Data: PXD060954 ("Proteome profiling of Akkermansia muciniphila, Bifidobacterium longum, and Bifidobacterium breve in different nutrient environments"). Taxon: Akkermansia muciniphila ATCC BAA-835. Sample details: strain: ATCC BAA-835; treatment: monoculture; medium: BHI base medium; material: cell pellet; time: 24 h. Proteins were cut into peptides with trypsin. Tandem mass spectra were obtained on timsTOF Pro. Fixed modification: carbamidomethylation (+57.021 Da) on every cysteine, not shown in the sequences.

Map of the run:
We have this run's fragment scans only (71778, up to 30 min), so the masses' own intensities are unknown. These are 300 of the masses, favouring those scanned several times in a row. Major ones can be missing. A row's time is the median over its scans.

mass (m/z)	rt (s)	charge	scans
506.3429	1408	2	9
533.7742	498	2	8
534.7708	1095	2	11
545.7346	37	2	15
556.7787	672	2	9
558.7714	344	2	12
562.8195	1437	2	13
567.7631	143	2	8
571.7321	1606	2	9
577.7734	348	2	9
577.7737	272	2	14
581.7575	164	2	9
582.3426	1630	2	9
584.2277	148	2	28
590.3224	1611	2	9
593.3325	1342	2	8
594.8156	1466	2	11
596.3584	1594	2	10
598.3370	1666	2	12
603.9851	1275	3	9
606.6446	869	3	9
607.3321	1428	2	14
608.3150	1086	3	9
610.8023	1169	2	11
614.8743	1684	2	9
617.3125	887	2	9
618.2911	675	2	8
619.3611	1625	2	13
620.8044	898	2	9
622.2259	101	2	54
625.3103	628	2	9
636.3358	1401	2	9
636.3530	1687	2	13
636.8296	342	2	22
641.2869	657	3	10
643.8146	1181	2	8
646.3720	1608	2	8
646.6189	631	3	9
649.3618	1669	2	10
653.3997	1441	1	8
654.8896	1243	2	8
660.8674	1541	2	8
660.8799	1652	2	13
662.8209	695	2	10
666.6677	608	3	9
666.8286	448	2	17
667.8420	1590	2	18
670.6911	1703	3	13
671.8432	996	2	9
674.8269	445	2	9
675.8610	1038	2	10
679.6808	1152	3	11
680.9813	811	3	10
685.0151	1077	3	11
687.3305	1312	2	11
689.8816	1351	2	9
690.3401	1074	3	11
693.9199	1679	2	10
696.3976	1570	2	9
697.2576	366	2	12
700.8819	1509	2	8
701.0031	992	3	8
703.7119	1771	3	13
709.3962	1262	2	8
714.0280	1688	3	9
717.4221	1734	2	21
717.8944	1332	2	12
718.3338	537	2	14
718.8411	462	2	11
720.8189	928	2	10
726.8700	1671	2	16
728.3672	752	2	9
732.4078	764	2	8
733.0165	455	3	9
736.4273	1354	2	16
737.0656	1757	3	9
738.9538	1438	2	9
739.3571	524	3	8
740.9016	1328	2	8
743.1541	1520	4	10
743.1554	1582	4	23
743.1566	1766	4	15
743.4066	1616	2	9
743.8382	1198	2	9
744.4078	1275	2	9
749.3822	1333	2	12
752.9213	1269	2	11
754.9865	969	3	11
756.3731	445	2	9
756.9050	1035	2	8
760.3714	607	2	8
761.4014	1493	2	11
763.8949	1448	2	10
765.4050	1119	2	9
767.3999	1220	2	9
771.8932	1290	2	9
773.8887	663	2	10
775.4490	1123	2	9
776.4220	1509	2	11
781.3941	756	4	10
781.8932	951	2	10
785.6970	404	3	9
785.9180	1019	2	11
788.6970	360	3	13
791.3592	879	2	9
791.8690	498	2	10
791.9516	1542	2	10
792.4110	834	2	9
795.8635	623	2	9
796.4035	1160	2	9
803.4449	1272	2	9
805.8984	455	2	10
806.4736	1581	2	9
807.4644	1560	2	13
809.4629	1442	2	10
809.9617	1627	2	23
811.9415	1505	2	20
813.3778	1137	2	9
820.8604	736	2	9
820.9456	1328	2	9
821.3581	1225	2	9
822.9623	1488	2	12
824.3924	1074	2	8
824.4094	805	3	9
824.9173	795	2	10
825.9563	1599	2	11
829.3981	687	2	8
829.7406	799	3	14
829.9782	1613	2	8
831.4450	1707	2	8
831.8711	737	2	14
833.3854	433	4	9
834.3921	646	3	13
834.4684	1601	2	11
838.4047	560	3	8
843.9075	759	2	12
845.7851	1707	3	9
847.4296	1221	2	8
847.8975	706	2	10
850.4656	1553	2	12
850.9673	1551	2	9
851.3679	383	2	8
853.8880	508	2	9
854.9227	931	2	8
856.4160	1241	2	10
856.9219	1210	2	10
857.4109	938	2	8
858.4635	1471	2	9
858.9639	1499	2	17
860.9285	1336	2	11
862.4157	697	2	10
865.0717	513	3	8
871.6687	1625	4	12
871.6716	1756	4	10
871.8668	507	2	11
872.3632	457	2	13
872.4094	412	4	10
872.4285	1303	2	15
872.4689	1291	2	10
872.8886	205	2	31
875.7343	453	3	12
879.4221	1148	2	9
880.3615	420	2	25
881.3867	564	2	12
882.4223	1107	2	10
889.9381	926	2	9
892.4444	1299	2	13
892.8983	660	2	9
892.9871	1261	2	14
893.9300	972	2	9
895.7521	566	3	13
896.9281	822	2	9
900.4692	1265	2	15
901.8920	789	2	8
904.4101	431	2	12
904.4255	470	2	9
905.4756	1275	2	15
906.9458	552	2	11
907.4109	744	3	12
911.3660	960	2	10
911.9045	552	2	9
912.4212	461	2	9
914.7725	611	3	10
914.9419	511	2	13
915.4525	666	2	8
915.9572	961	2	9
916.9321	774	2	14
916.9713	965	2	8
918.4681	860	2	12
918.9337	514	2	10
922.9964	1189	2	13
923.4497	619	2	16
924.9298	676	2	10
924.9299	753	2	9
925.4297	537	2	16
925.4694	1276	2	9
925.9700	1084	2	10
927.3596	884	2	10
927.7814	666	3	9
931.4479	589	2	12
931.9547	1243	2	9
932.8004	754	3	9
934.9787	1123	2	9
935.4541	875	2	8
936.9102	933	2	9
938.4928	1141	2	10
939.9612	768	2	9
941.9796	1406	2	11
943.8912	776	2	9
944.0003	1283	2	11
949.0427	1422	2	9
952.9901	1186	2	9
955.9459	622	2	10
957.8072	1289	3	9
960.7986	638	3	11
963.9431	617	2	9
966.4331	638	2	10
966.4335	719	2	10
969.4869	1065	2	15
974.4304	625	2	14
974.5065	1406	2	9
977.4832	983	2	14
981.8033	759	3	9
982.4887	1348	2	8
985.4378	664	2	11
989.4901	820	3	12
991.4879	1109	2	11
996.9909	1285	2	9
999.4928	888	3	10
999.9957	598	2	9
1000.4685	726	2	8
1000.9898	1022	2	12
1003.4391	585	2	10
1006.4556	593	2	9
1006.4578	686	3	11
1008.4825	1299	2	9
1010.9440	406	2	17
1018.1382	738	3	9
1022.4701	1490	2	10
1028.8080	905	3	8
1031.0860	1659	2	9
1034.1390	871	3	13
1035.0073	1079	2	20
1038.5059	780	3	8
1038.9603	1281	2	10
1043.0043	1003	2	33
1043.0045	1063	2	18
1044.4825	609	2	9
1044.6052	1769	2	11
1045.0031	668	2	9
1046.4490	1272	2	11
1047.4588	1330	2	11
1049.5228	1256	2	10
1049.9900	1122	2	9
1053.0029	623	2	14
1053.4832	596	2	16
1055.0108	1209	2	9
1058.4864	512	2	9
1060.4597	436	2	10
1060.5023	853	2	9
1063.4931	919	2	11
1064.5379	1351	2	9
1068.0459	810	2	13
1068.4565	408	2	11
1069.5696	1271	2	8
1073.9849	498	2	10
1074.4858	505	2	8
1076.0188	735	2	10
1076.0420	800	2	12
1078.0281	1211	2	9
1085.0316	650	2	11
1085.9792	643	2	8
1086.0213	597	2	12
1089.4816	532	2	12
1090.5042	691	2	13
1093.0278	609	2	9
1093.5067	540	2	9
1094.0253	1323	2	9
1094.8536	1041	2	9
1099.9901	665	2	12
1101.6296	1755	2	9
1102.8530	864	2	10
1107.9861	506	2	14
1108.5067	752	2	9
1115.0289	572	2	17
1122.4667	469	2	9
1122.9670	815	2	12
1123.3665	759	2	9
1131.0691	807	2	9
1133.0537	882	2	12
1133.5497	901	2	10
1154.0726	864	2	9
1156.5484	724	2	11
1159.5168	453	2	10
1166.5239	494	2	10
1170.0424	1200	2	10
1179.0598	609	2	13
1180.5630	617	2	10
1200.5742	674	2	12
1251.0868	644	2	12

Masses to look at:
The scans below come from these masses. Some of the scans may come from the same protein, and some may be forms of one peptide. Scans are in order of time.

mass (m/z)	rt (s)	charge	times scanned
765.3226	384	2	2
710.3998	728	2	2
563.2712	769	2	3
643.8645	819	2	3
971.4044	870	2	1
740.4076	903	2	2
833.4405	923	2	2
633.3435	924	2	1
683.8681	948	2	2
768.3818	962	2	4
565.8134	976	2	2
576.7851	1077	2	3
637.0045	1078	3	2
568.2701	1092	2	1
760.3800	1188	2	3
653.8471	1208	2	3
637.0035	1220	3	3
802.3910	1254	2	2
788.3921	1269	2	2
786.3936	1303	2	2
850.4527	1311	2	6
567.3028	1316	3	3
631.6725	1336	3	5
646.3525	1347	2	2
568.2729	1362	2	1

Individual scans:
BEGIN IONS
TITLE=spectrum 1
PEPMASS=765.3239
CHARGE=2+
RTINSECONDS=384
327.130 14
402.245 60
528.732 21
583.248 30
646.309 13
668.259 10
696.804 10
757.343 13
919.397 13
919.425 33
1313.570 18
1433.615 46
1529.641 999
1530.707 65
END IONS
Annotated peaks: 402.245 (y4), 646.309 (y6 +EN[Deamidated]), 919.425 (y9 +GSE), 528.732 (y10++ +H), 1313.570 (y12 +EQ), 668.259 (b6), 757.343 (y7-H2O), 1529.641 (p)
Top candidate: SEEQHGSEEN[Deamidated]GGIR
Assignment confidence: fairly high
Other candidates: n/a

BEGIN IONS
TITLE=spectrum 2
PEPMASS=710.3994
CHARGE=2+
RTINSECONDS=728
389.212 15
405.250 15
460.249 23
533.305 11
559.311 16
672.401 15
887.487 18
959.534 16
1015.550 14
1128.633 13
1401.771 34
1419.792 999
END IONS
Annotated peaks: 389.212 (y5), 460.249 (y6 +A), 559.311 (y7 +V), 672.401 (y8 +L), 887.487 (y10 +SQ), 1015.550 (y12 +GA), 1128.633 (y13 +L), 405.250 (b3 +KYL), 533.305 (b5 +GA), 1419.792 (p)
Top candidate: KYLGASQLVAGGGAK
Assignment confidence: fairly high
Other candidates: n/a

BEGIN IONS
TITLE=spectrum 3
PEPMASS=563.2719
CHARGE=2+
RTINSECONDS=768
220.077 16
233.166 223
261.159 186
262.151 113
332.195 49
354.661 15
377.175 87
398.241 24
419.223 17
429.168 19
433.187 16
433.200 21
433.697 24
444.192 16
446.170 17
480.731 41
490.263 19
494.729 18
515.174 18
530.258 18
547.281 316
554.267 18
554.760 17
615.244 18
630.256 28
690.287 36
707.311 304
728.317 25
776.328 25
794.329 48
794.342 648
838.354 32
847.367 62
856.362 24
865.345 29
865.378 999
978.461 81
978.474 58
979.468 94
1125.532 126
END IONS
Annotated peaks: 262.151 (y2 +SR), 377.175 (y3 +D), 490.263 (y4 +I), 547.281 (y5 +G), 707.311 (y6 +C), 794.342 (y7 +S), 865.378 (y8 +A), 978.461 (y9 +L), 261.159 (b2 +FL), 332.195 (b3 +A), 419.223 (b4 +S), 530.258 (y5-NH3), 690.287 (y6-NH3), 776.328 (y7-H2O), 847.367 (y8-H2O), 480.731 (y9-H2O++), 233.166 (a2), 554.267 (p-H2O++), 554.760 (p-NH3++), 1125.532 (p), 446.170 (internal CGID), 979.468 (y9 iso1)
Top candidate: FLASCGIDSR
Assignment confidence: high
Other candidates: n/a

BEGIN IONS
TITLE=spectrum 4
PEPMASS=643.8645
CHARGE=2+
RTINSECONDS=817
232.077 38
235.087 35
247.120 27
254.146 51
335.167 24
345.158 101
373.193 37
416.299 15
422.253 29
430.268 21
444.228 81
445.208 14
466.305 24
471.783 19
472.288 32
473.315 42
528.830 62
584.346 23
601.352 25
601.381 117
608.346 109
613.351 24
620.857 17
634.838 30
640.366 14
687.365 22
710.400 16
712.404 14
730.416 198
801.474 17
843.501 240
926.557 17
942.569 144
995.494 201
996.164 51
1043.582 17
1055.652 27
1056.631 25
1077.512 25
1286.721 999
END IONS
Annotated peaks: 416.299 (y3 +LKR), 473.315 (y4 +G), 601.381 (y5 +Q), 730.416 (y6 +E), 843.501 (y7 +L), 422.253 (y7++), 942.569 (y8 +V), 471.783 (y8++), 1055.652 (y9 +I), 608.346 (y10++ +C), 232.077 (b2 +AC), 345.158 (b3 +I), 444.228 (b4 +V), 584.346 (y5-NH3), 712.404 (y6-H2O), 1286.721 (p)
Top candidate: ACIVLEQGLKR
Assignment confidence: high
Other candidates: n/a

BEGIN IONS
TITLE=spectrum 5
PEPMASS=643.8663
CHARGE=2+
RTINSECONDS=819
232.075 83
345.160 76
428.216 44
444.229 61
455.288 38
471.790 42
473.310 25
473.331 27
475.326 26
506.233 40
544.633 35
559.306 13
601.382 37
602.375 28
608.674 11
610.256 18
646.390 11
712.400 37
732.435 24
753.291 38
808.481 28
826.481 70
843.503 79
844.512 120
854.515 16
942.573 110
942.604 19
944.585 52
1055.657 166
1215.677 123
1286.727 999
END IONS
The same precursor as scan 4 and at about the same time. The peaks in common include that scan's b2, b3, b4, y5, y7, y8, y8++ and y9.
Annotated peaks: 601.382 (y5), 843.503 (y7 +LE), 942.573 (y8 +V), 471.790 (y8++), 1055.657 (y9 +I), 1215.677 (y10 +C), 232.075 (b2 +AC), 345.160 (b3 +I), 444.229 (b4 +V), 712.400 (y6-H2O), 826.481 (y7-NH3), 1286.727 (p), 428.216 (internal LEQG), 455.288 (internal IVLE)
Top candidate: ACIVLEQGLKR
Assignment confidence: high
Other candidates: n/a

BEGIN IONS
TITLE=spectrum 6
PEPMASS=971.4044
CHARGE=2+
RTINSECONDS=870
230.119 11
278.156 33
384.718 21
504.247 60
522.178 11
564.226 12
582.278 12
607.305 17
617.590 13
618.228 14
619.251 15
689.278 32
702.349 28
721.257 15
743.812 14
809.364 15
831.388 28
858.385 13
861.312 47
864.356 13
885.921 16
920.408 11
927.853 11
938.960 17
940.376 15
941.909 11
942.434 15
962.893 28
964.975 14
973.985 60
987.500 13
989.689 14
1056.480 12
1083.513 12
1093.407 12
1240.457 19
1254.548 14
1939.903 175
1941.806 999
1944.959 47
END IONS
Annotated peaks: 278.156 (y2 +MK), 504.247 (y4 +PE), 702.349 (y6 +PT), 831.388 (y7 +E), 689.278 (b6), 861.312 (b8 +GD), 1240.457 (b11 +SYE), 1093.407 (b10-H2O), 962.893 (p-NH3++), 1941.806 (p)
Top candidate: PEDFEAGDSYEPTPEMK
Assignment confidence: fairly high
Other candidates: n/a

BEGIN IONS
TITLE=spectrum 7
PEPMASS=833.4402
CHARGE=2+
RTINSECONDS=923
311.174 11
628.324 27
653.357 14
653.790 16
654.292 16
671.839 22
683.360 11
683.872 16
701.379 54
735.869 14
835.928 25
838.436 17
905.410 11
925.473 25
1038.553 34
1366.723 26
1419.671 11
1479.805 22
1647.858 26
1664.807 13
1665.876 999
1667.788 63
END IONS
Annotated peaks: 701.379 (y7), 838.436 (y8 +H), 925.473 (y9 +S), 1038.553 (y10 +L), 1366.723 (y13 +TQV), 683.872 (y13++), 1479.805 (y14 +L), 628.324 (b6), 683.360 (y7-H2O), 1665.876 (p)
Top candidate: GELTQVLSHPTGGIEK
Assignment confidence: fairly high
Other candidates: n/a

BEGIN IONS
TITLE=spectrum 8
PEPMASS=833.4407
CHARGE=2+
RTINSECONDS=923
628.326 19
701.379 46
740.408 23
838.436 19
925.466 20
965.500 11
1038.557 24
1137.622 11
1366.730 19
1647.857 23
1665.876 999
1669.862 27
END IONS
Same precursor as scan 7 and at about the same time. The peaks in common include that scan's b6, y7, y8, y9, y10 and y13.
Annotated peaks: 701.379 (y7), 838.436 (y8 +H), 925.466 (y9 +S), 1038.557 (y10 +L), 1137.622 (y11 +V), 1366.730 (y13 +TQ), 740.408 (y14++ +L), 628.326 (b6), 965.500 (b9 +LSH), 1665.876 (p)
Top candidate: GELTQVLSHPTGGIEK
Assignment confidence: fairly high
Other candidates: n/a

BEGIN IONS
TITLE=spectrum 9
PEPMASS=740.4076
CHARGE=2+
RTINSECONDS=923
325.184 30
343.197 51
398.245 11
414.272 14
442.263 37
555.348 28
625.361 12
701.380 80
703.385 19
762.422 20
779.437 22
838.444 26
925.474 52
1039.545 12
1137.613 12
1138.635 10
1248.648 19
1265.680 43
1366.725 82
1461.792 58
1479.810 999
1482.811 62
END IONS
Relative to scan 7, the neutral mass is about 186.07 Da lighter. Shared peaks include that scan's y7, y8, y9 and y13. Moved by the same mass: that scan's b6 to 442.263 (b4 here).
Annotated peaks: 701.380 (y7), 838.444 (y8 +H), 925.474 (y9 +S), 1137.613 (y11 +VL), 1265.680 (y12 +Q), 1366.725 (y13 +T), 343.197 (b3 +LTQ), 442.263 (b4 +V), 555.348 (b5 +L), 779.437 (b7 +SH), 1248.648 (y12-NH3), 325.184 (b3-H2O), 625.361 (b6-NH3), 414.272 (a4), 1479.810 (p)
Top candidate: LTQVLSHPTGGIEK
Assignment confidence: high
Other candidates: n/a

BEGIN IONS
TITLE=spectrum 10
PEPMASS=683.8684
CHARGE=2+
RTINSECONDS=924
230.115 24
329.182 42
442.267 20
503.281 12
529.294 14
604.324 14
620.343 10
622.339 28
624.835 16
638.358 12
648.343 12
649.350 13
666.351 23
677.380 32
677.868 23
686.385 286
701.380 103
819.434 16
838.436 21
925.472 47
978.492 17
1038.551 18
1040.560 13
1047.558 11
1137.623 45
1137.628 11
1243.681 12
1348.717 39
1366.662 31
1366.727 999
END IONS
Against scan 9, this peptide measures about 113.08 Da lighter. Shared peaks include scan 9's y7, y8, y9 and y11. Shifted by that mass: that scan's b3 to 230.115 (b2 here), b4 to 329.182 (b3 here), b5 to 442.267 (b4 here), b7 to 666.351 (b6 here).
Annotated peaks: 503.281 (y5), 604.324 (y6 +T), 701.380 (y7 +P), 838.436 (y8 +H), 925.472 (y9 +S), 1038.551 (y10 +L), 1137.628 (y11 +V), 230.115 (b2 +TQ), 329.182 (b3 +V), 442.267 (b4 +L), 529.294 (b5 +S), 666.351 (b6 +H), 978.492 (b10), 624.835 (y12-NH3++), 648.343 (b6-H2O), 638.358 (a6), 1366.727 (p)
Top candidate: TQVLSHPTGGIEK
Assignment confidence: high
Other candidates: n/a

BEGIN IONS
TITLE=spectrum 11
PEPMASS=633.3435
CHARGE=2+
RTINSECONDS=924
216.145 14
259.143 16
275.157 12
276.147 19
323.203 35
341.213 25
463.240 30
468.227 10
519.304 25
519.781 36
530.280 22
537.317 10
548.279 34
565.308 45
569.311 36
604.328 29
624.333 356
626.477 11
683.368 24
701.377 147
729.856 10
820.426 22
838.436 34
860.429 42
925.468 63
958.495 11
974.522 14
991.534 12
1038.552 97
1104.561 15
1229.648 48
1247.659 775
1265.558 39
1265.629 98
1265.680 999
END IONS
Against scan 10, this peptide measures about 101.05 Da lighter. Recurring here: that scan's y6, y7, y8, y9 and y10. Shifted by that mass: scan 10's b4 to 341.213 (b3 here), b6 to 565.308 (b5 here).
Annotated peaks: 604.328 (y6), 701.377 (y7 +P), 838.436 (y8 +H), 925.468 (y9 +S), 463.240 (y9++), 1038.552 (y10 +L), 519.781 (y10++), 569.311 (y11++ +V), 341.213 (b3 +QVL), 565.308 (b5 +SH), 820.426 (b8 +PTG), 683.368 (y7-H2O), 323.203 (b3-H2O), 548.279 (b5-NH3), 860.429 (b9-NH3), 624.333 (p-H2O++), 1265.680 (p)
Top candidate: QVLSHPTGGIEK
Assignment confidence: high
Other candidates: n/a

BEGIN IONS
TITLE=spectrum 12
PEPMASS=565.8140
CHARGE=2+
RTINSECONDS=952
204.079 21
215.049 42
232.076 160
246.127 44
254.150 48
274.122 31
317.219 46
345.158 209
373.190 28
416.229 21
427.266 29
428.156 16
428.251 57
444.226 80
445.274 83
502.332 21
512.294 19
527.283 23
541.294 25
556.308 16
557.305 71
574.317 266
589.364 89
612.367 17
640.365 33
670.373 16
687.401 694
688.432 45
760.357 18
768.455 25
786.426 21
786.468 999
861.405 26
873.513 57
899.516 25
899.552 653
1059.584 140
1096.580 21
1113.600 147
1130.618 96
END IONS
Compared with scan 4, this peptide measures about 156.10 Da lighter. Recurring here: that scan's b2, b3 and b4. Shifted by that mass: scan 4's y4 to 317.219 (y3 here), y5 to 445.274 (y4 here), y6 to 574.317 (y5 here), y7 to 687.401 (y6 here), y8 to 786.468 (y7 here).
Annotated peaks: 317.219 (y3 +GLK), 445.274 (y4 +Q), 574.317 (y5 +E), 687.401 (y6 +L), 786.468 (y7 +V), 899.552 (y8 +I), 1059.584 (y9 +C), 232.076 (b2 +AC), 345.158 (b3 +I), 444.226 (b4 +V), 557.305 (b5 +L), 427.266 (y4-H2O), 428.251 (y4-NH3), 556.308 (y5-H2O), 670.373 (y6-NH3), 768.455 (y7-H2O), 204.079 (a2), 416.229 (a4), 1130.618 (p), 246.127 (internal CI-CO), 274.122 (internal CI), 373.190 (internal CIV)
Top candidate: ACIVLEQGLK
Assignment confidence: high
Other candidates: n/a
Apparently also in the isolation window: QMGQVSLLTR [z=2] - 502.332 (y4), 589.364 (y5), 688.432 (y6), 873.513 (y8)

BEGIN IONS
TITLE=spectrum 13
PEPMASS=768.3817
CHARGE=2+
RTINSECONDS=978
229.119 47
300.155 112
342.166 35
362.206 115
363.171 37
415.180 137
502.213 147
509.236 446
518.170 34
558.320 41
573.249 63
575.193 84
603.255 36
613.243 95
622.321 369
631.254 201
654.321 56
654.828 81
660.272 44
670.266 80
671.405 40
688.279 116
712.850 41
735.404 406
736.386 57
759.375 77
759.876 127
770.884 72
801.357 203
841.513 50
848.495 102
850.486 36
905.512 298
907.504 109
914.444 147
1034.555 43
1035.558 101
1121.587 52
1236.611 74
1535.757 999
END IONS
Annotated peaks: 362.206 (y3 +TNK), 509.236 (y4 +M[Oxidation]), 622.321 (y5 +I), 735.404 (y6 +L), 848.495 (y7 +L), 905.512 (y8 +G), 1034.555 (y9 +E), 1121.587 (y10 +S), 1236.611 (y11 +D), 654.321 (y12++ +A), 229.119 (b2 +LD), 300.155 (b3 +A), 415.180 (b4 +D), 502.213 (b5 +S), 631.254 (b6 +E), 688.279 (b7 +G), 801.357 (b8 +L), 914.444 (b9 +L), 558.320 (y5-CH4SO), 671.405 (y6-CH4SO), 841.513 (y8-CH4SO), 613.243 (b6-H2O), 670.266 (b7-H2O), 736.386 (p-CH4SO++), 759.375 (p-H2O++), 759.876 (p-NH3++), 1535.757 (p), 654.828 (y12++ iso1)
Top candidate: LDADSEGLLIM[Oxidation]TNK
Assignment confidence: high
Other candidates: n/a

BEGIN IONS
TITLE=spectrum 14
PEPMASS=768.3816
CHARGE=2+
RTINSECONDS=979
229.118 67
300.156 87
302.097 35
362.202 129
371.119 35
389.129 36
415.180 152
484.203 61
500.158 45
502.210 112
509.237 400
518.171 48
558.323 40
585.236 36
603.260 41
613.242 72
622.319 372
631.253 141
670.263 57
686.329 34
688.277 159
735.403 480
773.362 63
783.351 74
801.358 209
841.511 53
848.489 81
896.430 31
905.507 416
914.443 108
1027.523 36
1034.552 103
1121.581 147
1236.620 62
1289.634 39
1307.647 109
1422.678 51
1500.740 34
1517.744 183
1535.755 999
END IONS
Same precursor as scan 13 and at about the same time. Shared peaks include scan 13's y4, y5, y6, y7, y8, y9, y10 and y11.
Annotated peaks: 362.202 (y3 +TNK), 509.237 (y4 +M[Oxidation]), 622.319 (y5 +I), 735.403 (y6 +L), 848.489 (y7 +L), 905.507 (y8 +G), 1034.552 (y9 +E), 1121.581 (y10 +S), 1236.620 (y11 +D), 1307.647 (y12 +A), 1422.678 (y13 +D), 229.118 (b2 +LD), 300.156 (b3 +A), 415.180 (b4 +D), 502.210 (b5 +S), 631.253 (b6 +E), 688.277 (b7 +G), 801.358 (b8 +L), 914.443 (b9 +L), 1027.523 (b10 +I), 558.323 (y5-CH4SO), 841.511 (y8-CH4SO), 1289.634 (y12-H2O), 484.203 (b5-H2O), 613.242 (b6-H2O), 670.263 (b7-H2O), 783.351 (b8-H2O), 896.430 (b9-H2O), 603.260 (a6), 773.362 (a8), 1535.755 (p), 302.097 (internal DAD), 389.129 (internal DADS)
Top candidate: LDADSEGLLIM[Oxidation]TNK
Assignment confidence: high
Other candidates: n/a

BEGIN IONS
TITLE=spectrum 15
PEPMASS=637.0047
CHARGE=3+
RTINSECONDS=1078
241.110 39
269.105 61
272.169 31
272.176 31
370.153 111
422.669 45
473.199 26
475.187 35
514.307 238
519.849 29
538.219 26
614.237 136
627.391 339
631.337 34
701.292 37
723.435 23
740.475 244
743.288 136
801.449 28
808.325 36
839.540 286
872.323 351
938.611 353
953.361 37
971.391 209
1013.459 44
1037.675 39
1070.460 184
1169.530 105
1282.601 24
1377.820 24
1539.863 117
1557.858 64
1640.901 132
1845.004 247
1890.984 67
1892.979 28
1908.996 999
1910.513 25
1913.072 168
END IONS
Annotated peaks: 272.169 (y2 +PR), 514.307 (y4 +NK), 627.391 (y5 +L), 740.475 (y6 +L), 839.540 (y7 +V), 938.611 (y8 +V), 1037.675 (y9 +V), 1539.863 (y13), 1640.901 (y14 +T), 269.105 (b2 +HM), 370.153 (b3 +T), 614.237 (b5 +PM[Oxidation]), 743.288 (b6 +E), 872.323 (b7 +E), 971.391 (b8 +V), 1070.460 (b9 +V), 1169.530 (b10 +V), 1282.601 (b11 +L), 808.325 (b7-CH4SO), 241.110 (a2), 1908.996 (p), 475.187 (internal TPM[Oxidation]E)
Top candidate: HMTPM[Oxidation]EEVVVLLNKPR
Assignment confidence: high
Other candidates: n/a

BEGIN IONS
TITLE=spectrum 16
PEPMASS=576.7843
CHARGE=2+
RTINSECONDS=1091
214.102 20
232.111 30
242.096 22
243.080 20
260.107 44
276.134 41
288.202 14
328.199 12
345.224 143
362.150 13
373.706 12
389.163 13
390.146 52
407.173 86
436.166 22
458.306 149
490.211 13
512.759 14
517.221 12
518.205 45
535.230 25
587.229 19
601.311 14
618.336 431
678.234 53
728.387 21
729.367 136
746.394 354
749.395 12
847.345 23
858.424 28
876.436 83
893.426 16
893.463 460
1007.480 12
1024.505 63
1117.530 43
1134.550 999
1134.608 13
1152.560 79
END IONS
Annotated peaks: 288.202 (y2 +LR), 345.224 (y3 +G), 458.306 (y4 +L), 618.336 (y5 +C), 746.394 (y6 +Q), 893.463 (y7 +F), 1024.505 (y8 +M), 512.759 (y8++), 260.107 (b2 +QM), 407.173 (b3 +F), 535.230 (b4 +Q), 328.199 (y3-NH3), 601.311 (y5-NH3), 729.367 (y6-NH3), 876.436 (y7-NH3), 1007.480 (y8-NH3), 242.096 (b2-H2O), 243.080 (b2-NH3), 389.163 (b3-H2O), 390.146 (b3-NH3), 517.221 (b4-H2O), 518.205 (b4-NH3), 678.234 (b5-NH3), 232.111 (a2), 1152.560 (p), 276.134 (internal FQ), 436.166 (internal FQC)
Top candidate: QMFQCLGLR
Assignment confidence: high
Other candidates: n/a

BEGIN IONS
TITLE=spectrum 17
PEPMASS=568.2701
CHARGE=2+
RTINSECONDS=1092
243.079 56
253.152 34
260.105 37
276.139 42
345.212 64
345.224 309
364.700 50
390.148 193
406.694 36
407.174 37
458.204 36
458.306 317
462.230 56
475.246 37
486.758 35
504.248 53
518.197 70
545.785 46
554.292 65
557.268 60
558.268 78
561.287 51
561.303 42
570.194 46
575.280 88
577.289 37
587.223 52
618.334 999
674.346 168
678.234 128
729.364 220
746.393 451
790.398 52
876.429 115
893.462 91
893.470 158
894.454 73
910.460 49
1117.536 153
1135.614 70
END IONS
Against scan 16, this peptide measures about 17.03 Da lighter. Recurring here: that scan's y3, y4, y5, y6 and y7. Shifted by that mass: scan 16's b2 to 243.079, b3 to 390.148, b4 to 518.197.
Annotated peaks: 345.224 (y3 +GLR), 458.306 (y4 +L), 618.334 (y5 +C), 746.393 (y6 +Q), 893.470 (y7 +F), 243.079 (b2 +[Gln->pyro-Glu]-QM), 390.148 (b3 +F), 518.197 (b4 +Q), 678.234 (b5 +C), 729.364 (y6-NH3), 876.429 (y7-NH3), 504.248 (y8-NH3++), 407.174 (internal MFQ)
Top candidate: [Gln->pyro-Glu]-QMFQCLGLR
Assignment confidence: high
Other candidates: n/a

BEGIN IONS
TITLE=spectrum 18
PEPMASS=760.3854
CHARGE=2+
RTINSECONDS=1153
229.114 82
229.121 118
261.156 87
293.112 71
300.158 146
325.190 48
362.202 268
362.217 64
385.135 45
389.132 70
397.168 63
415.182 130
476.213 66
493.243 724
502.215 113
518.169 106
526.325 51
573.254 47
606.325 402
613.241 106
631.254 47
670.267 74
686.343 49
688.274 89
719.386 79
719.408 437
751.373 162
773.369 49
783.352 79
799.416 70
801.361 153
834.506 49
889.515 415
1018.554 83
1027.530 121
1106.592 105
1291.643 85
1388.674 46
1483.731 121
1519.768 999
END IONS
Relative to scan 14, the neutral mass is about 15.99 Da lighter. Recurring here: that scan's b3, b4, b5, b6, b7, b8, b10 and y3. Shifted by that mass: scan 14's y4 to 493.243, y5 to 606.325, y6 to 719.408, y8 to 889.515, y9 to 1018.554.
Annotated peaks: 261.156 (y2 +NK), 362.202 (y3 +T), 493.243 (y4 +M), 606.325 (y5 +I), 719.408 (y6 +L), 889.515 (y8 +GL), 1018.554 (y9 +E), 1291.643 (y12 +ADS), 229.121 (b2 +LD), 300.158 (b3 +A), 415.182 (b4 +D), 502.215 (b5 +S), 631.254 (b6 +E), 688.274 (b7 +G), 801.361 (b8 +L), 1027.530 (b10 +LI), 476.213 (y4-NH3), 1388.674 (y13-H2O), 397.168 (b4-H2O), 613.241 (b6-H2O), 670.267 (b7-H2O), 783.352 (b8-H2O), 773.369 (a8), 751.373 (p-H2O++), 1519.768 (p), 389.132 (internal DADS)
Top candidate: LDADSEGLLIMTNK
Assignment confidence: high
Other candidates: n/a

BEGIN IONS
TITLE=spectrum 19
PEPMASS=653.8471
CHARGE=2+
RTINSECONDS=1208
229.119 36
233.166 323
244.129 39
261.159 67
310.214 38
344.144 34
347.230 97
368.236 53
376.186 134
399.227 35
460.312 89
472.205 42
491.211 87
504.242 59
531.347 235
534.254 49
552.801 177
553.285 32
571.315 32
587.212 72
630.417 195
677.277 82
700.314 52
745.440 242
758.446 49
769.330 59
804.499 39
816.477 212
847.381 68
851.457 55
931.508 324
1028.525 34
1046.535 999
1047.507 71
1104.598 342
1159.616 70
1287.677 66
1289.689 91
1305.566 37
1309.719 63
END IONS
Annotated peaks: 347.230 (y3 +SLK), 460.312 (y4 +L), 531.347 (y5 +A), 630.417 (y6 +V), 745.440 (y7 +D), 816.477 (y8 +A), 931.508 (y9 +D), 1046.535 (y10 +D), 1159.616 (y11 +L), 261.159 (b2 +FL), 376.186 (b3 +D), 491.211 (b4 +D), 677.277 (b6 +AD), 847.381 (b8 +VA), 1047.507 (b10 +LS), 1028.525 (y10-H2O), 233.166 (a2), 229.119 (internal LD), 344.144 (internal LDD)
Top candidate: FLDDADVALSLK
Assignment confidence: high
Other candidates: n/a

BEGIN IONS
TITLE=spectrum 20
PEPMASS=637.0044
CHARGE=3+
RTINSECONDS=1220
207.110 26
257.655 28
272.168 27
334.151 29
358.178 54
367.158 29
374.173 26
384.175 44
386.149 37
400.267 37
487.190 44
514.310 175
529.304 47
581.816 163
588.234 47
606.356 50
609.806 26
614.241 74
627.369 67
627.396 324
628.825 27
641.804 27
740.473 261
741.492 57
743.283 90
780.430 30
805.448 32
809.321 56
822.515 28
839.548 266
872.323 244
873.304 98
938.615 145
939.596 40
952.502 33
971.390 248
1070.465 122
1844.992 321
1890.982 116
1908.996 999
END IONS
Same precursor as scan 15, but 2 min later. A modification may sit on another residue here, which would move the fragments between the two sites. The peaks in common include that scan's b8, b9, y2, y4, y5, y6, y7 and y8.
Annotated peaks: 272.168 (y2 +PR), 400.267 (y3 +K), 514.310 (y4 +N), 257.655 (y4++), 627.396 (y5 +L), 740.473 (y6 +L), 839.548 (y7 +V), 938.615 (y8 +V), 386.149 (b3 +HM[Oxidation]T), 614.241 (b5 +PM), 743.283 (b6 +E), 872.323 (b7 +E), 971.390 (b8 +V), 1070.465 (b9 +V), 641.804 (b11++ +VL), 822.515 (y7-NH3), 1908.996 (p)
Top candidate: HM[Oxidation]TPMEEVVVLLNKPR
Assignment confidence: fairly high
Other candidates: n/a

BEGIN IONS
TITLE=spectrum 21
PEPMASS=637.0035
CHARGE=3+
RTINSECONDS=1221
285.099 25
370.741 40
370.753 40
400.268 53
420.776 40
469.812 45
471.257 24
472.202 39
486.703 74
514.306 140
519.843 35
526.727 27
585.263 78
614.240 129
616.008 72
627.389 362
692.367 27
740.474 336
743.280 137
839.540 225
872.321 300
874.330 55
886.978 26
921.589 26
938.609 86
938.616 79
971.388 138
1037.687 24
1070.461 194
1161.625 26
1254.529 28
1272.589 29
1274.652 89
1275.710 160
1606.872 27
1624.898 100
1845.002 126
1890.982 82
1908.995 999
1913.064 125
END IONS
Same precursor as scan 20 and at about the same time. Shared peaks include scan 20's b8, b9, y3, y4, y5, y6, y7 and y8.
Annotated peaks: 400.268 (y3 +KPR), 514.306 (y4 +N), 627.389 (y5 +L), 740.474 (y6 +L), 370.741 (y6++), 839.540 (y7 +V), 938.616 (y8 +V), 469.812 (y8++), 1037.687 (y9 +V), 1624.898 (y14), 285.099 (b2 +HM[Oxidation]), 614.240 (b5 +TPM), 743.280 (b6 +E), 872.321 (b7 +E), 971.388 (b8 +V), 1070.461 (b9 +V), 585.263 (b10++ +V), 921.589 (y8-NH3), 1606.872 (y14-H2O), 526.727 (b9-H2O++), 1908.995 (p)
Top candidate: HM[Oxidation]TPMEEVVVLLNKPR
Assignment confidence: high
Other candidates: n/a

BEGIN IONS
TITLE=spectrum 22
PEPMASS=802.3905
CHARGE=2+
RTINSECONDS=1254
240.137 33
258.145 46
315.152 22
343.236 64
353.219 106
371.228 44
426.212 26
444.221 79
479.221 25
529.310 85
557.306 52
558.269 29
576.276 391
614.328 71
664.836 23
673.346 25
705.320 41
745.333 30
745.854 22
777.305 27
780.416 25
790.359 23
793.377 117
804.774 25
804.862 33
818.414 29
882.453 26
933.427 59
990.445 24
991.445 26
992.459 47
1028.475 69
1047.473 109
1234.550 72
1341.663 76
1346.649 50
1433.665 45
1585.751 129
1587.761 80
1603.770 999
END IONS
Annotated peaks: 479.221 (y4), 576.276 (y5 +P), 705.320 (y6 +E), 933.427 (y8 +DL), 990.445 (y9 +G), 1047.473 (y10 +G), 1346.649 (y12 +LW), 1433.665 (y13 +S), 745.854 (y14++ +G), 258.145 (b3 +IGS), 371.228 (b4 +L), 557.306 (b5 +W), 614.328 (b6 +G), 240.137 (b3-H2O), 353.219 (b4-H2O), 343.236 (a4), 529.310 (a5), 793.377 (p-H2O++), 1603.770 (p), 444.221 (internal GSLW), 991.445 (y9 iso1)
Top candidate: IGSLWGGDLEPGGW[Dioxidation]K
Assignment confidence: fairly high
Other candidates: n/a

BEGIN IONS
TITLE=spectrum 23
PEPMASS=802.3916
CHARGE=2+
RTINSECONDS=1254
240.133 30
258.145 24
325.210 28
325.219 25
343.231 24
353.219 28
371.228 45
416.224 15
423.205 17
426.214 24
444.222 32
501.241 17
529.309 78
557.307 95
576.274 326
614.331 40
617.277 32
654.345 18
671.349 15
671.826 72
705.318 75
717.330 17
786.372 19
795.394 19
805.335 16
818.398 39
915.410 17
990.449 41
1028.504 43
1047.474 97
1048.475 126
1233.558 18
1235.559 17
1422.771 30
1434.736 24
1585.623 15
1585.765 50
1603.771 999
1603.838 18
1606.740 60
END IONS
The same precursor as scan 22 and at about the same time. Shared peaks include that scan's b3, b4, b5, b6, y5, y6, y9 and y10.
Annotated peaks: 576.274 (y5), 705.318 (y6 +E), 818.398 (y7 +L), 990.449 (y9 +GD), 1047.474 (y10 +G), 1233.558 (y11 +W), 617.277 (y11++), 717.330 (y13++ +SL), 258.145 (b3 +IGS), 371.228 (b4 +L), 557.307 (b5 +W), 614.331 (b6 +G), 671.349 (b7 +G), 786.372 (b8 +D), 1028.504 (b10 +LE), 915.410 (y8-H2O), 240.133 (b3-H2O), 353.219 (b4-H2O), 343.231 (a4), 529.309 (a5), 1603.771 (p), 444.222 (internal GSLW), 1048.475 (y10 iso1)
Top candidate: IGSLWGGDLEPGGW[Dioxidation]K
Assignment confidence: fairly high
Other candidates: n/a

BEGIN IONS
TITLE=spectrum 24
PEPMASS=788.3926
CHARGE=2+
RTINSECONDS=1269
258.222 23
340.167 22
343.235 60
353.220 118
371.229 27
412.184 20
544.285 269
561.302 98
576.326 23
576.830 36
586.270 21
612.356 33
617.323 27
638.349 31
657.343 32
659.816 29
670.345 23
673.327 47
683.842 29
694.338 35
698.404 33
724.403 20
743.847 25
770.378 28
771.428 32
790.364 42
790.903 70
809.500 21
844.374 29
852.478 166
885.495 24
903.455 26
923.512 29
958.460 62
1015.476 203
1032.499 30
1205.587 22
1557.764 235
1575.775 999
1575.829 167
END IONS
Annotated peaks: 544.285 (y5), 673.327 (y6 +E), 958.460 (y9 +GDL), 1015.476 (y10 +G), 659.816 (y12++ +LW[Trp->Kynurenin]), 371.229 (b4), 561.302 (b5 +W[Trp->Kynurenin]), 790.364 (b8 +GGD), 903.455 (b9 +L), 1032.499 (b10 +E), 694.338 (y13-H2O++), 353.220 (b4-H2O), 343.235 (a4), 1575.775 (p)
Top candidate: IGSLW[Trp->Kynurenin]GGDLEPGGWK
Assignment confidence: fairly high
Other candidates: n/a

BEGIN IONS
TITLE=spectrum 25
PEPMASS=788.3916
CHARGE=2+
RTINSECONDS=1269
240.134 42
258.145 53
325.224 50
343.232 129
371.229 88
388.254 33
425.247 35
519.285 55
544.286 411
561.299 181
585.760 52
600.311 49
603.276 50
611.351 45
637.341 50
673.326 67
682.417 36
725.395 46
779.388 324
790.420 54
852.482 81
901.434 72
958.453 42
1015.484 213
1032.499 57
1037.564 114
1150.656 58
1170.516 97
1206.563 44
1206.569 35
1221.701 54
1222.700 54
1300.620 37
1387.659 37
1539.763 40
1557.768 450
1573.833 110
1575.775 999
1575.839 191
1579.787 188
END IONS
Same precursor as scan 24 and at about the same time. Shared peaks include scan 24's b4, b5, b10, y5, y6, y9 and y10.
Annotated peaks: 544.286 (y5), 673.326 (y6 +E), 901.434 (y8 +DL), 958.453 (y9 +G), 1015.484 (y10 +G), 603.276 (y11++ +W[Trp->Kynurenin]), 258.145 (b3 +IGS), 371.229 (b4 +L), 561.299 (b5 +W[Trp->Kynurenin]), 1032.499 (b10), 1300.620 (y12-H2O), 1387.659 (y13-H2O), 240.134 (b3-H2O), 600.311 (b6-H2O), 343.232 (a4), 779.388 (p-H2O++), 1575.775 (p)
Top candidate: IGSLW[Trp->Kynurenin]GGDLEPGGWK
Assignment confidence: fairly high
Other candidates: n/a

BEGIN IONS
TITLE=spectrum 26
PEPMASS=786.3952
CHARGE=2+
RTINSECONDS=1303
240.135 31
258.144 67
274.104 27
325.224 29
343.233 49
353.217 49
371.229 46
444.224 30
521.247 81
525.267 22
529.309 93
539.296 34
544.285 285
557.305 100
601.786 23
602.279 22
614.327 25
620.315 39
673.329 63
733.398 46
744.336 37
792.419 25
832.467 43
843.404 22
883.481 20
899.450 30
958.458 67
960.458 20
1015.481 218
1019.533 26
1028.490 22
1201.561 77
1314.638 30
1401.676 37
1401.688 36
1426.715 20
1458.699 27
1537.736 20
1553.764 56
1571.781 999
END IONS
Relative to scan 25, the neutral mass is about 3.99 Da lighter. The peaks in common include scan 25's b3, b4, y5, y6, y9 and y10. Shifted by that mass: scan 25's b5 to 557.305, b10 to 1028.490.
Annotated peaks: 544.285 (y5), 673.329 (y6 +E), 958.458 (y9 +GDL), 1015.481 (y10 +G), 1201.561 (y11 +W), 1314.638 (y12 +L), 1401.676 (y13 +S), 1458.699 (y14 +G), 258.144 (b3 +IGS), 371.229 (b4 +L), 557.305 (b5 +W), 614.327 (b6 +G), 899.450 (b9 +GDL), 1028.490 (b10 +E), 240.135 (b3-H2O), 353.217 (b4-H2O), 539.296 (b5-H2O), 343.233 (a4), 529.309 (a5), 1571.781 (p), 444.224 (internal GSLW)
Top candidate: IGSLWGGDLEPGGWK
Assignment confidence: high
Other candidates: n/a

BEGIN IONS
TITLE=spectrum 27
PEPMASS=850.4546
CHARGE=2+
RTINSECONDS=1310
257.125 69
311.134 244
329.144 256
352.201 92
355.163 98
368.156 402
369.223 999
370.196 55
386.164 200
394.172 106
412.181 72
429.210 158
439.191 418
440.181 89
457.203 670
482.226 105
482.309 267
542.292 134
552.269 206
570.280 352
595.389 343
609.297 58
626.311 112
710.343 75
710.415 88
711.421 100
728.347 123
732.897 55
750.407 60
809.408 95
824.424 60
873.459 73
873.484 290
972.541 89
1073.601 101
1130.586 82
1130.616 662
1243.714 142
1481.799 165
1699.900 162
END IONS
Annotated peaks: 369.223 (y3 +PPR), 482.309 (y4 +L), 595.389 (y5 +L), 710.415 (y6 +D), 873.484 (y7 +Y), 972.541 (y8 +V), 1073.601 (y9 +T), 1130.616 (y10 +G), 1243.714 (y11 +I), 750.407 (y14++ +QGA), 329.144 (b3 +EAQ), 386.164 (b4 +G), 457.203 (b5 +A), 570.280 (b6 +I), 728.347 (b8 +GT), 352.201 (y3-NH3), 1481.799 (y14-H2O), 311.134 (b3-H2O), 368.156 (b4-H2O), 439.191 (b5-H2O), 440.181 (b5-NH3), 552.269 (b6-H2O), 609.297 (b7-H2O), 710.343 (b8-H2O), 809.408 (b9-H2O), 429.210 (a5), 542.292 (a6), 1699.900 (p), 257.125 (internal AQG)
Top candidate: EAQGAIGTVYDLLPPR
Assignment confidence: high
Other candidates: n/a

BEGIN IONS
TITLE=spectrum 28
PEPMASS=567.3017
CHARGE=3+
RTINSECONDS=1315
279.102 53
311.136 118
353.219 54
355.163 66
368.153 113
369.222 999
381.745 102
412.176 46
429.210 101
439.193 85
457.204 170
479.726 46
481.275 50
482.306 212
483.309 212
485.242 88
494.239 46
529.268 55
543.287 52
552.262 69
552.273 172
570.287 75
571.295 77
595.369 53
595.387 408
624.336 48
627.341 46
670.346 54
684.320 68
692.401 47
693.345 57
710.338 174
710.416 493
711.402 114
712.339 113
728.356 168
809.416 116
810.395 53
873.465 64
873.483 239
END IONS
The same neutral mass as scan 27, at another charge and at about the same time. Shared peaks include scan 27's b5, b6, b8, y3, y4, y5, y6 and y7.
Annotated peaks: 369.222 (y3 +PPR), 482.306 (y4 +L), 595.387 (y5 +L), 710.416 (y6 +D), 873.483 (y7 +Y), 457.204 (b5), 570.287 (b6 +I), 728.356 (b8 +GT), 692.401 (y6-H2O), 311.136 (b3-H2O), 368.153 (b4-H2O), 439.193 (b5-H2O), 552.273 (b6-H2O), 710.338 (b8-H2O), 809.416 (b9-H2O), 810.395 (b9-NH3), 429.210 (a5)
Top candidate: EAQGAIGTVYDLLPPR
Assignment confidence: high
Other candidates: n/a

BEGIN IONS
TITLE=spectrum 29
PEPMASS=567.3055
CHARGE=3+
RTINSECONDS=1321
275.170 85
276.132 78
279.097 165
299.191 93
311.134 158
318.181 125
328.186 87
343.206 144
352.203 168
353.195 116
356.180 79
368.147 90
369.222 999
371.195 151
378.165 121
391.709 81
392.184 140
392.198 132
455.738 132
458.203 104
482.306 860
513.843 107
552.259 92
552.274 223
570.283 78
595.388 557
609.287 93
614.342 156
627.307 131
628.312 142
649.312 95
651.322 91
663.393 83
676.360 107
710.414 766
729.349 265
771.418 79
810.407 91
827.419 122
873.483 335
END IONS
The same neutral mass as scan 27, in a different charge state and at about the same time. Shared peaks include that scan's b6, y3, y4, y5, y6 and y7.
Annotated peaks: 369.222 (y3 +PPR), 482.306 (y4 +L), 595.388 (y5 +L), 710.414 (y6 +D), 873.483 (y7 +Y), 570.283 (b6), 627.307 (b7 +G), 827.419 (b9 +TV), 311.134 (b3-H2O), 552.274 (b6-H2O), 609.287 (b7-H2O), 279.097 (internal YD), 378.165 (internal VYD)
Top candidate: EAQGAIGTVYDLLPPR
Assignment confidence: fairly high
Other candidates: n/a

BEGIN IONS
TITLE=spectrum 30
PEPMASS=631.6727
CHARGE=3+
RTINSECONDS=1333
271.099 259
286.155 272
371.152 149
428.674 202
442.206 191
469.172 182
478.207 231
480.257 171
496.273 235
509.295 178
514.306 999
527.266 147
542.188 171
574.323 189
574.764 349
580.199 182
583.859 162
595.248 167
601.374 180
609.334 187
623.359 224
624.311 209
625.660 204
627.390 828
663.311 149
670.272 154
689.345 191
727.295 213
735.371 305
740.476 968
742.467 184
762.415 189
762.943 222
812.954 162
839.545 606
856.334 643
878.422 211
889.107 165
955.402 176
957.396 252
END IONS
Compared with scan 21, the neutral mass is about 15.99 Da lighter. Recurring here: that scan's y4, y5, y6 and y7. Shifted by that mass: scan 21's b6 to 727.295, b7 to 856.334, b8 to 955.402.
Annotated peaks: 514.306 (y4), 627.390 (y5 +L), 740.476 (y6 +L), 839.545 (y7 +V), 583.859 (y10++ +EVV), 812.954 (y14++), 727.295 (b6), 856.334 (b7 +E), 428.674 (b7++), 955.402 (b8 +V), 478.207 (b8++), 625.660 (p-H2O+++)
Top candidate: HMTPMEEVVVLLNKPR
Assignment confidence: high
Other candidates: n/a

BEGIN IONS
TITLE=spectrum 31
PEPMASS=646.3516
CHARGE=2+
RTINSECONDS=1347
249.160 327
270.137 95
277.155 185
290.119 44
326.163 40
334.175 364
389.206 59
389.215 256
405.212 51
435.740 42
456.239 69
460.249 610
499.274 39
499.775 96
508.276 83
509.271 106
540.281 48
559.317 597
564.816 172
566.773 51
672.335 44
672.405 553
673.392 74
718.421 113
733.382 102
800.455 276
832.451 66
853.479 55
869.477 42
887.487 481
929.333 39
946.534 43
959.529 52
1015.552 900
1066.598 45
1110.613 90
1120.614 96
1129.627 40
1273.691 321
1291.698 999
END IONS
Compared with scan 2, the neutral mass is about 128.10 Da lighter. Recurring here: scan 2's y5, y6, y7, y8, y10 and y12. Moved by the same mass: that scan's b3 to 277.155 (b2 here), b5 to 405.212 (b4 here).
Annotated peaks: 389.215 (y5), 460.249 (y6 +A), 559.317 (y7 +V), 672.405 (y8 +L), 800.455 (y9 +Q), 887.487 (y10 +S), 1015.552 (y12 +GA), 508.276 (y12++), 564.816 (y13++ +L), 277.155 (b2 +YL), 334.175 (b3 +G), 405.212 (b4 +A), 733.382 (b7 +SQL), 832.451 (b8 +V), 869.477 (y10-H2O), 435.740 (y10-NH3++), 499.274 (y12-H2O++), 499.775 (y12-NH3++), 1110.613 (y13-H2O), 249.160 (a2), 1291.698 (p)
Top candidate: YLGASQLVAGGGAK
Assignment confidence: high
Other candidates: n/a

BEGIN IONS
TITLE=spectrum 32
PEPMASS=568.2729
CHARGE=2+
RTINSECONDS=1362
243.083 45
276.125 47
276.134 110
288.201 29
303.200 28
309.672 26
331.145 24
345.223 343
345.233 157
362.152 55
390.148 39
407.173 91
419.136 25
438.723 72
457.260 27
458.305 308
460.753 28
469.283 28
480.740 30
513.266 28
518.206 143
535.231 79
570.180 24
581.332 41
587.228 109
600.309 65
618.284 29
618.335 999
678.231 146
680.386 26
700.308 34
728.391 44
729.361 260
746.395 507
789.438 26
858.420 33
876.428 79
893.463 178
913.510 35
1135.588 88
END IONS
The same precursor as scan 17, but 5 min later. The peaks in common include scan 17's b3, b4, b5, y3, y4, y5, y6 and y7.
Annotated peaks: 288.201 (y2 +LR), 345.223 (y3 +G), 458.305 (y4 +L), 618.335 (y5 +C), 309.672 (y5++), 746.395 (y6 +Q), 893.463 (y7 +F), 243.083 (b2 +[Gln->pyro-Glu]-QM), 390.148 (b3 +F), 518.206 (b4 +Q), 678.231 (b5 +C), 729.361 (y6-NH3), 876.428 (y7-NH3), 438.723 (y7-NH3++), 362.152 (a3), 276.134 (internal FQ), 407.173 (internal MFQ)
Top candidate: [Gln->pyro-Glu]-QMFQCLGLR
Assignment confidence: high
Other candidates: n/a

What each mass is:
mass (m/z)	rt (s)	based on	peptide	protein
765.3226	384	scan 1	SEEQHGSEEN[Deamidated]GGIR	Pseudouridine synthase (B2UMD6)
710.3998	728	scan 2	KYLGASQLVAGGGAK	Pseudouridine synthase (B2UMD6)
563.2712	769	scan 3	FLASCGIDSR	Pseudouridine synthase (B2UMD6)
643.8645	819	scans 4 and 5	ACIVLEQGLKR	Pseudouridine synthase (B2UMD6)
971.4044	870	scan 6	PEDFEAGDSYEPTPEMK	Pseudouridine synthase (B2UMD6)
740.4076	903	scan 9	LTQVLSHPTGGIEK	Pseudouridine synthase (B2UMD6)
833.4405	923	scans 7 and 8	GELTQVLSHPTGGIEK	Pseudouridine synthase (B2UMD6)
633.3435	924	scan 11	QVLSHPTGGIEK	Pseudouridine synthase (B2UMD6)
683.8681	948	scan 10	TQVLSHPTGGIEK	Pseudouridine synthase (B2UMD6)
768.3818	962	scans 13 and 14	LDADSEGLLIM[Oxidation]TNK	Pseudouridine synthase (B2UMD6)
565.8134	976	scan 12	ACIVLEQGLK	Pseudouridine synthase (B2UMD6)
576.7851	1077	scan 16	QMFQCLGLR	Pseudouridine synthase (B2UMD6)
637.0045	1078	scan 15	HMTPM[Oxidation]EEVVVLLNKPR	Pseudouridine synthase (B2UMD6)
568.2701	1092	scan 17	[Gln->pyro-Glu]-QMFQCLGLR	Pseudouridine synthase (B2UMD6)
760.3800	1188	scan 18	LDADSEGLLIMTNK	Pseudouridine synthase (B2UMD6)
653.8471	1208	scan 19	FLDDADVALSLK	Pseudouridine synthase (B2UMD6)
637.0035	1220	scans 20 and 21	HM[Oxidation]TPMEEVVVLLNKPR	Pseudouridine synthase (B2UMD6)
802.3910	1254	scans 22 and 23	IGSLWGGDLEPGGW[Dioxidation]K	Pseudouridine synthase (B2UMD6)
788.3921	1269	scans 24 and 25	IGSLW[Trp->Kynurenin]GGDLEPGGWK	Pseudouridine synthase (B2UMD6)
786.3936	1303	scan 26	IGSLWGGDLEPGGWK	Pseudouridine synthase (B2UMD6)
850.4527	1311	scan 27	EAQGAIGTVYDLLPPR	Pseudouridine synthase (B2UMD6)
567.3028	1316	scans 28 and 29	EAQGAIGTVYDLLPPR	Pseudouridine synthase (B2UMD6)
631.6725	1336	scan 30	HMTPMEEVVVLLNKPR	Pseudouridine synthase (B2UMD6)
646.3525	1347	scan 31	YLGASQLVAGGGAK	Pseudouridine synthase (B2UMD6)
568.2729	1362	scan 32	[Gln->pyro-Glu]-QMFQCLGLR	Pseudouridine synthase (B2UMD6)

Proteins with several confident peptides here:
- Scans 1, 2, 3, 4, 5, 6, 7, 8, 9, 10, 11, 12, 13, 14, 15, 16, 17, 18, 19, 20, 21, 22, 23, 24, 25, 26, 27, 28, 29, 30, 31 and 32: 17 peptides of Pseudouridine synthase (Amuc_0242, B2UMD6). These scans cover residues 2-15, 19-28, 66-81, 88-103, 113-142, 184-194, 198-206, 215-241, 248-262 and 280-296 of its 467 residues.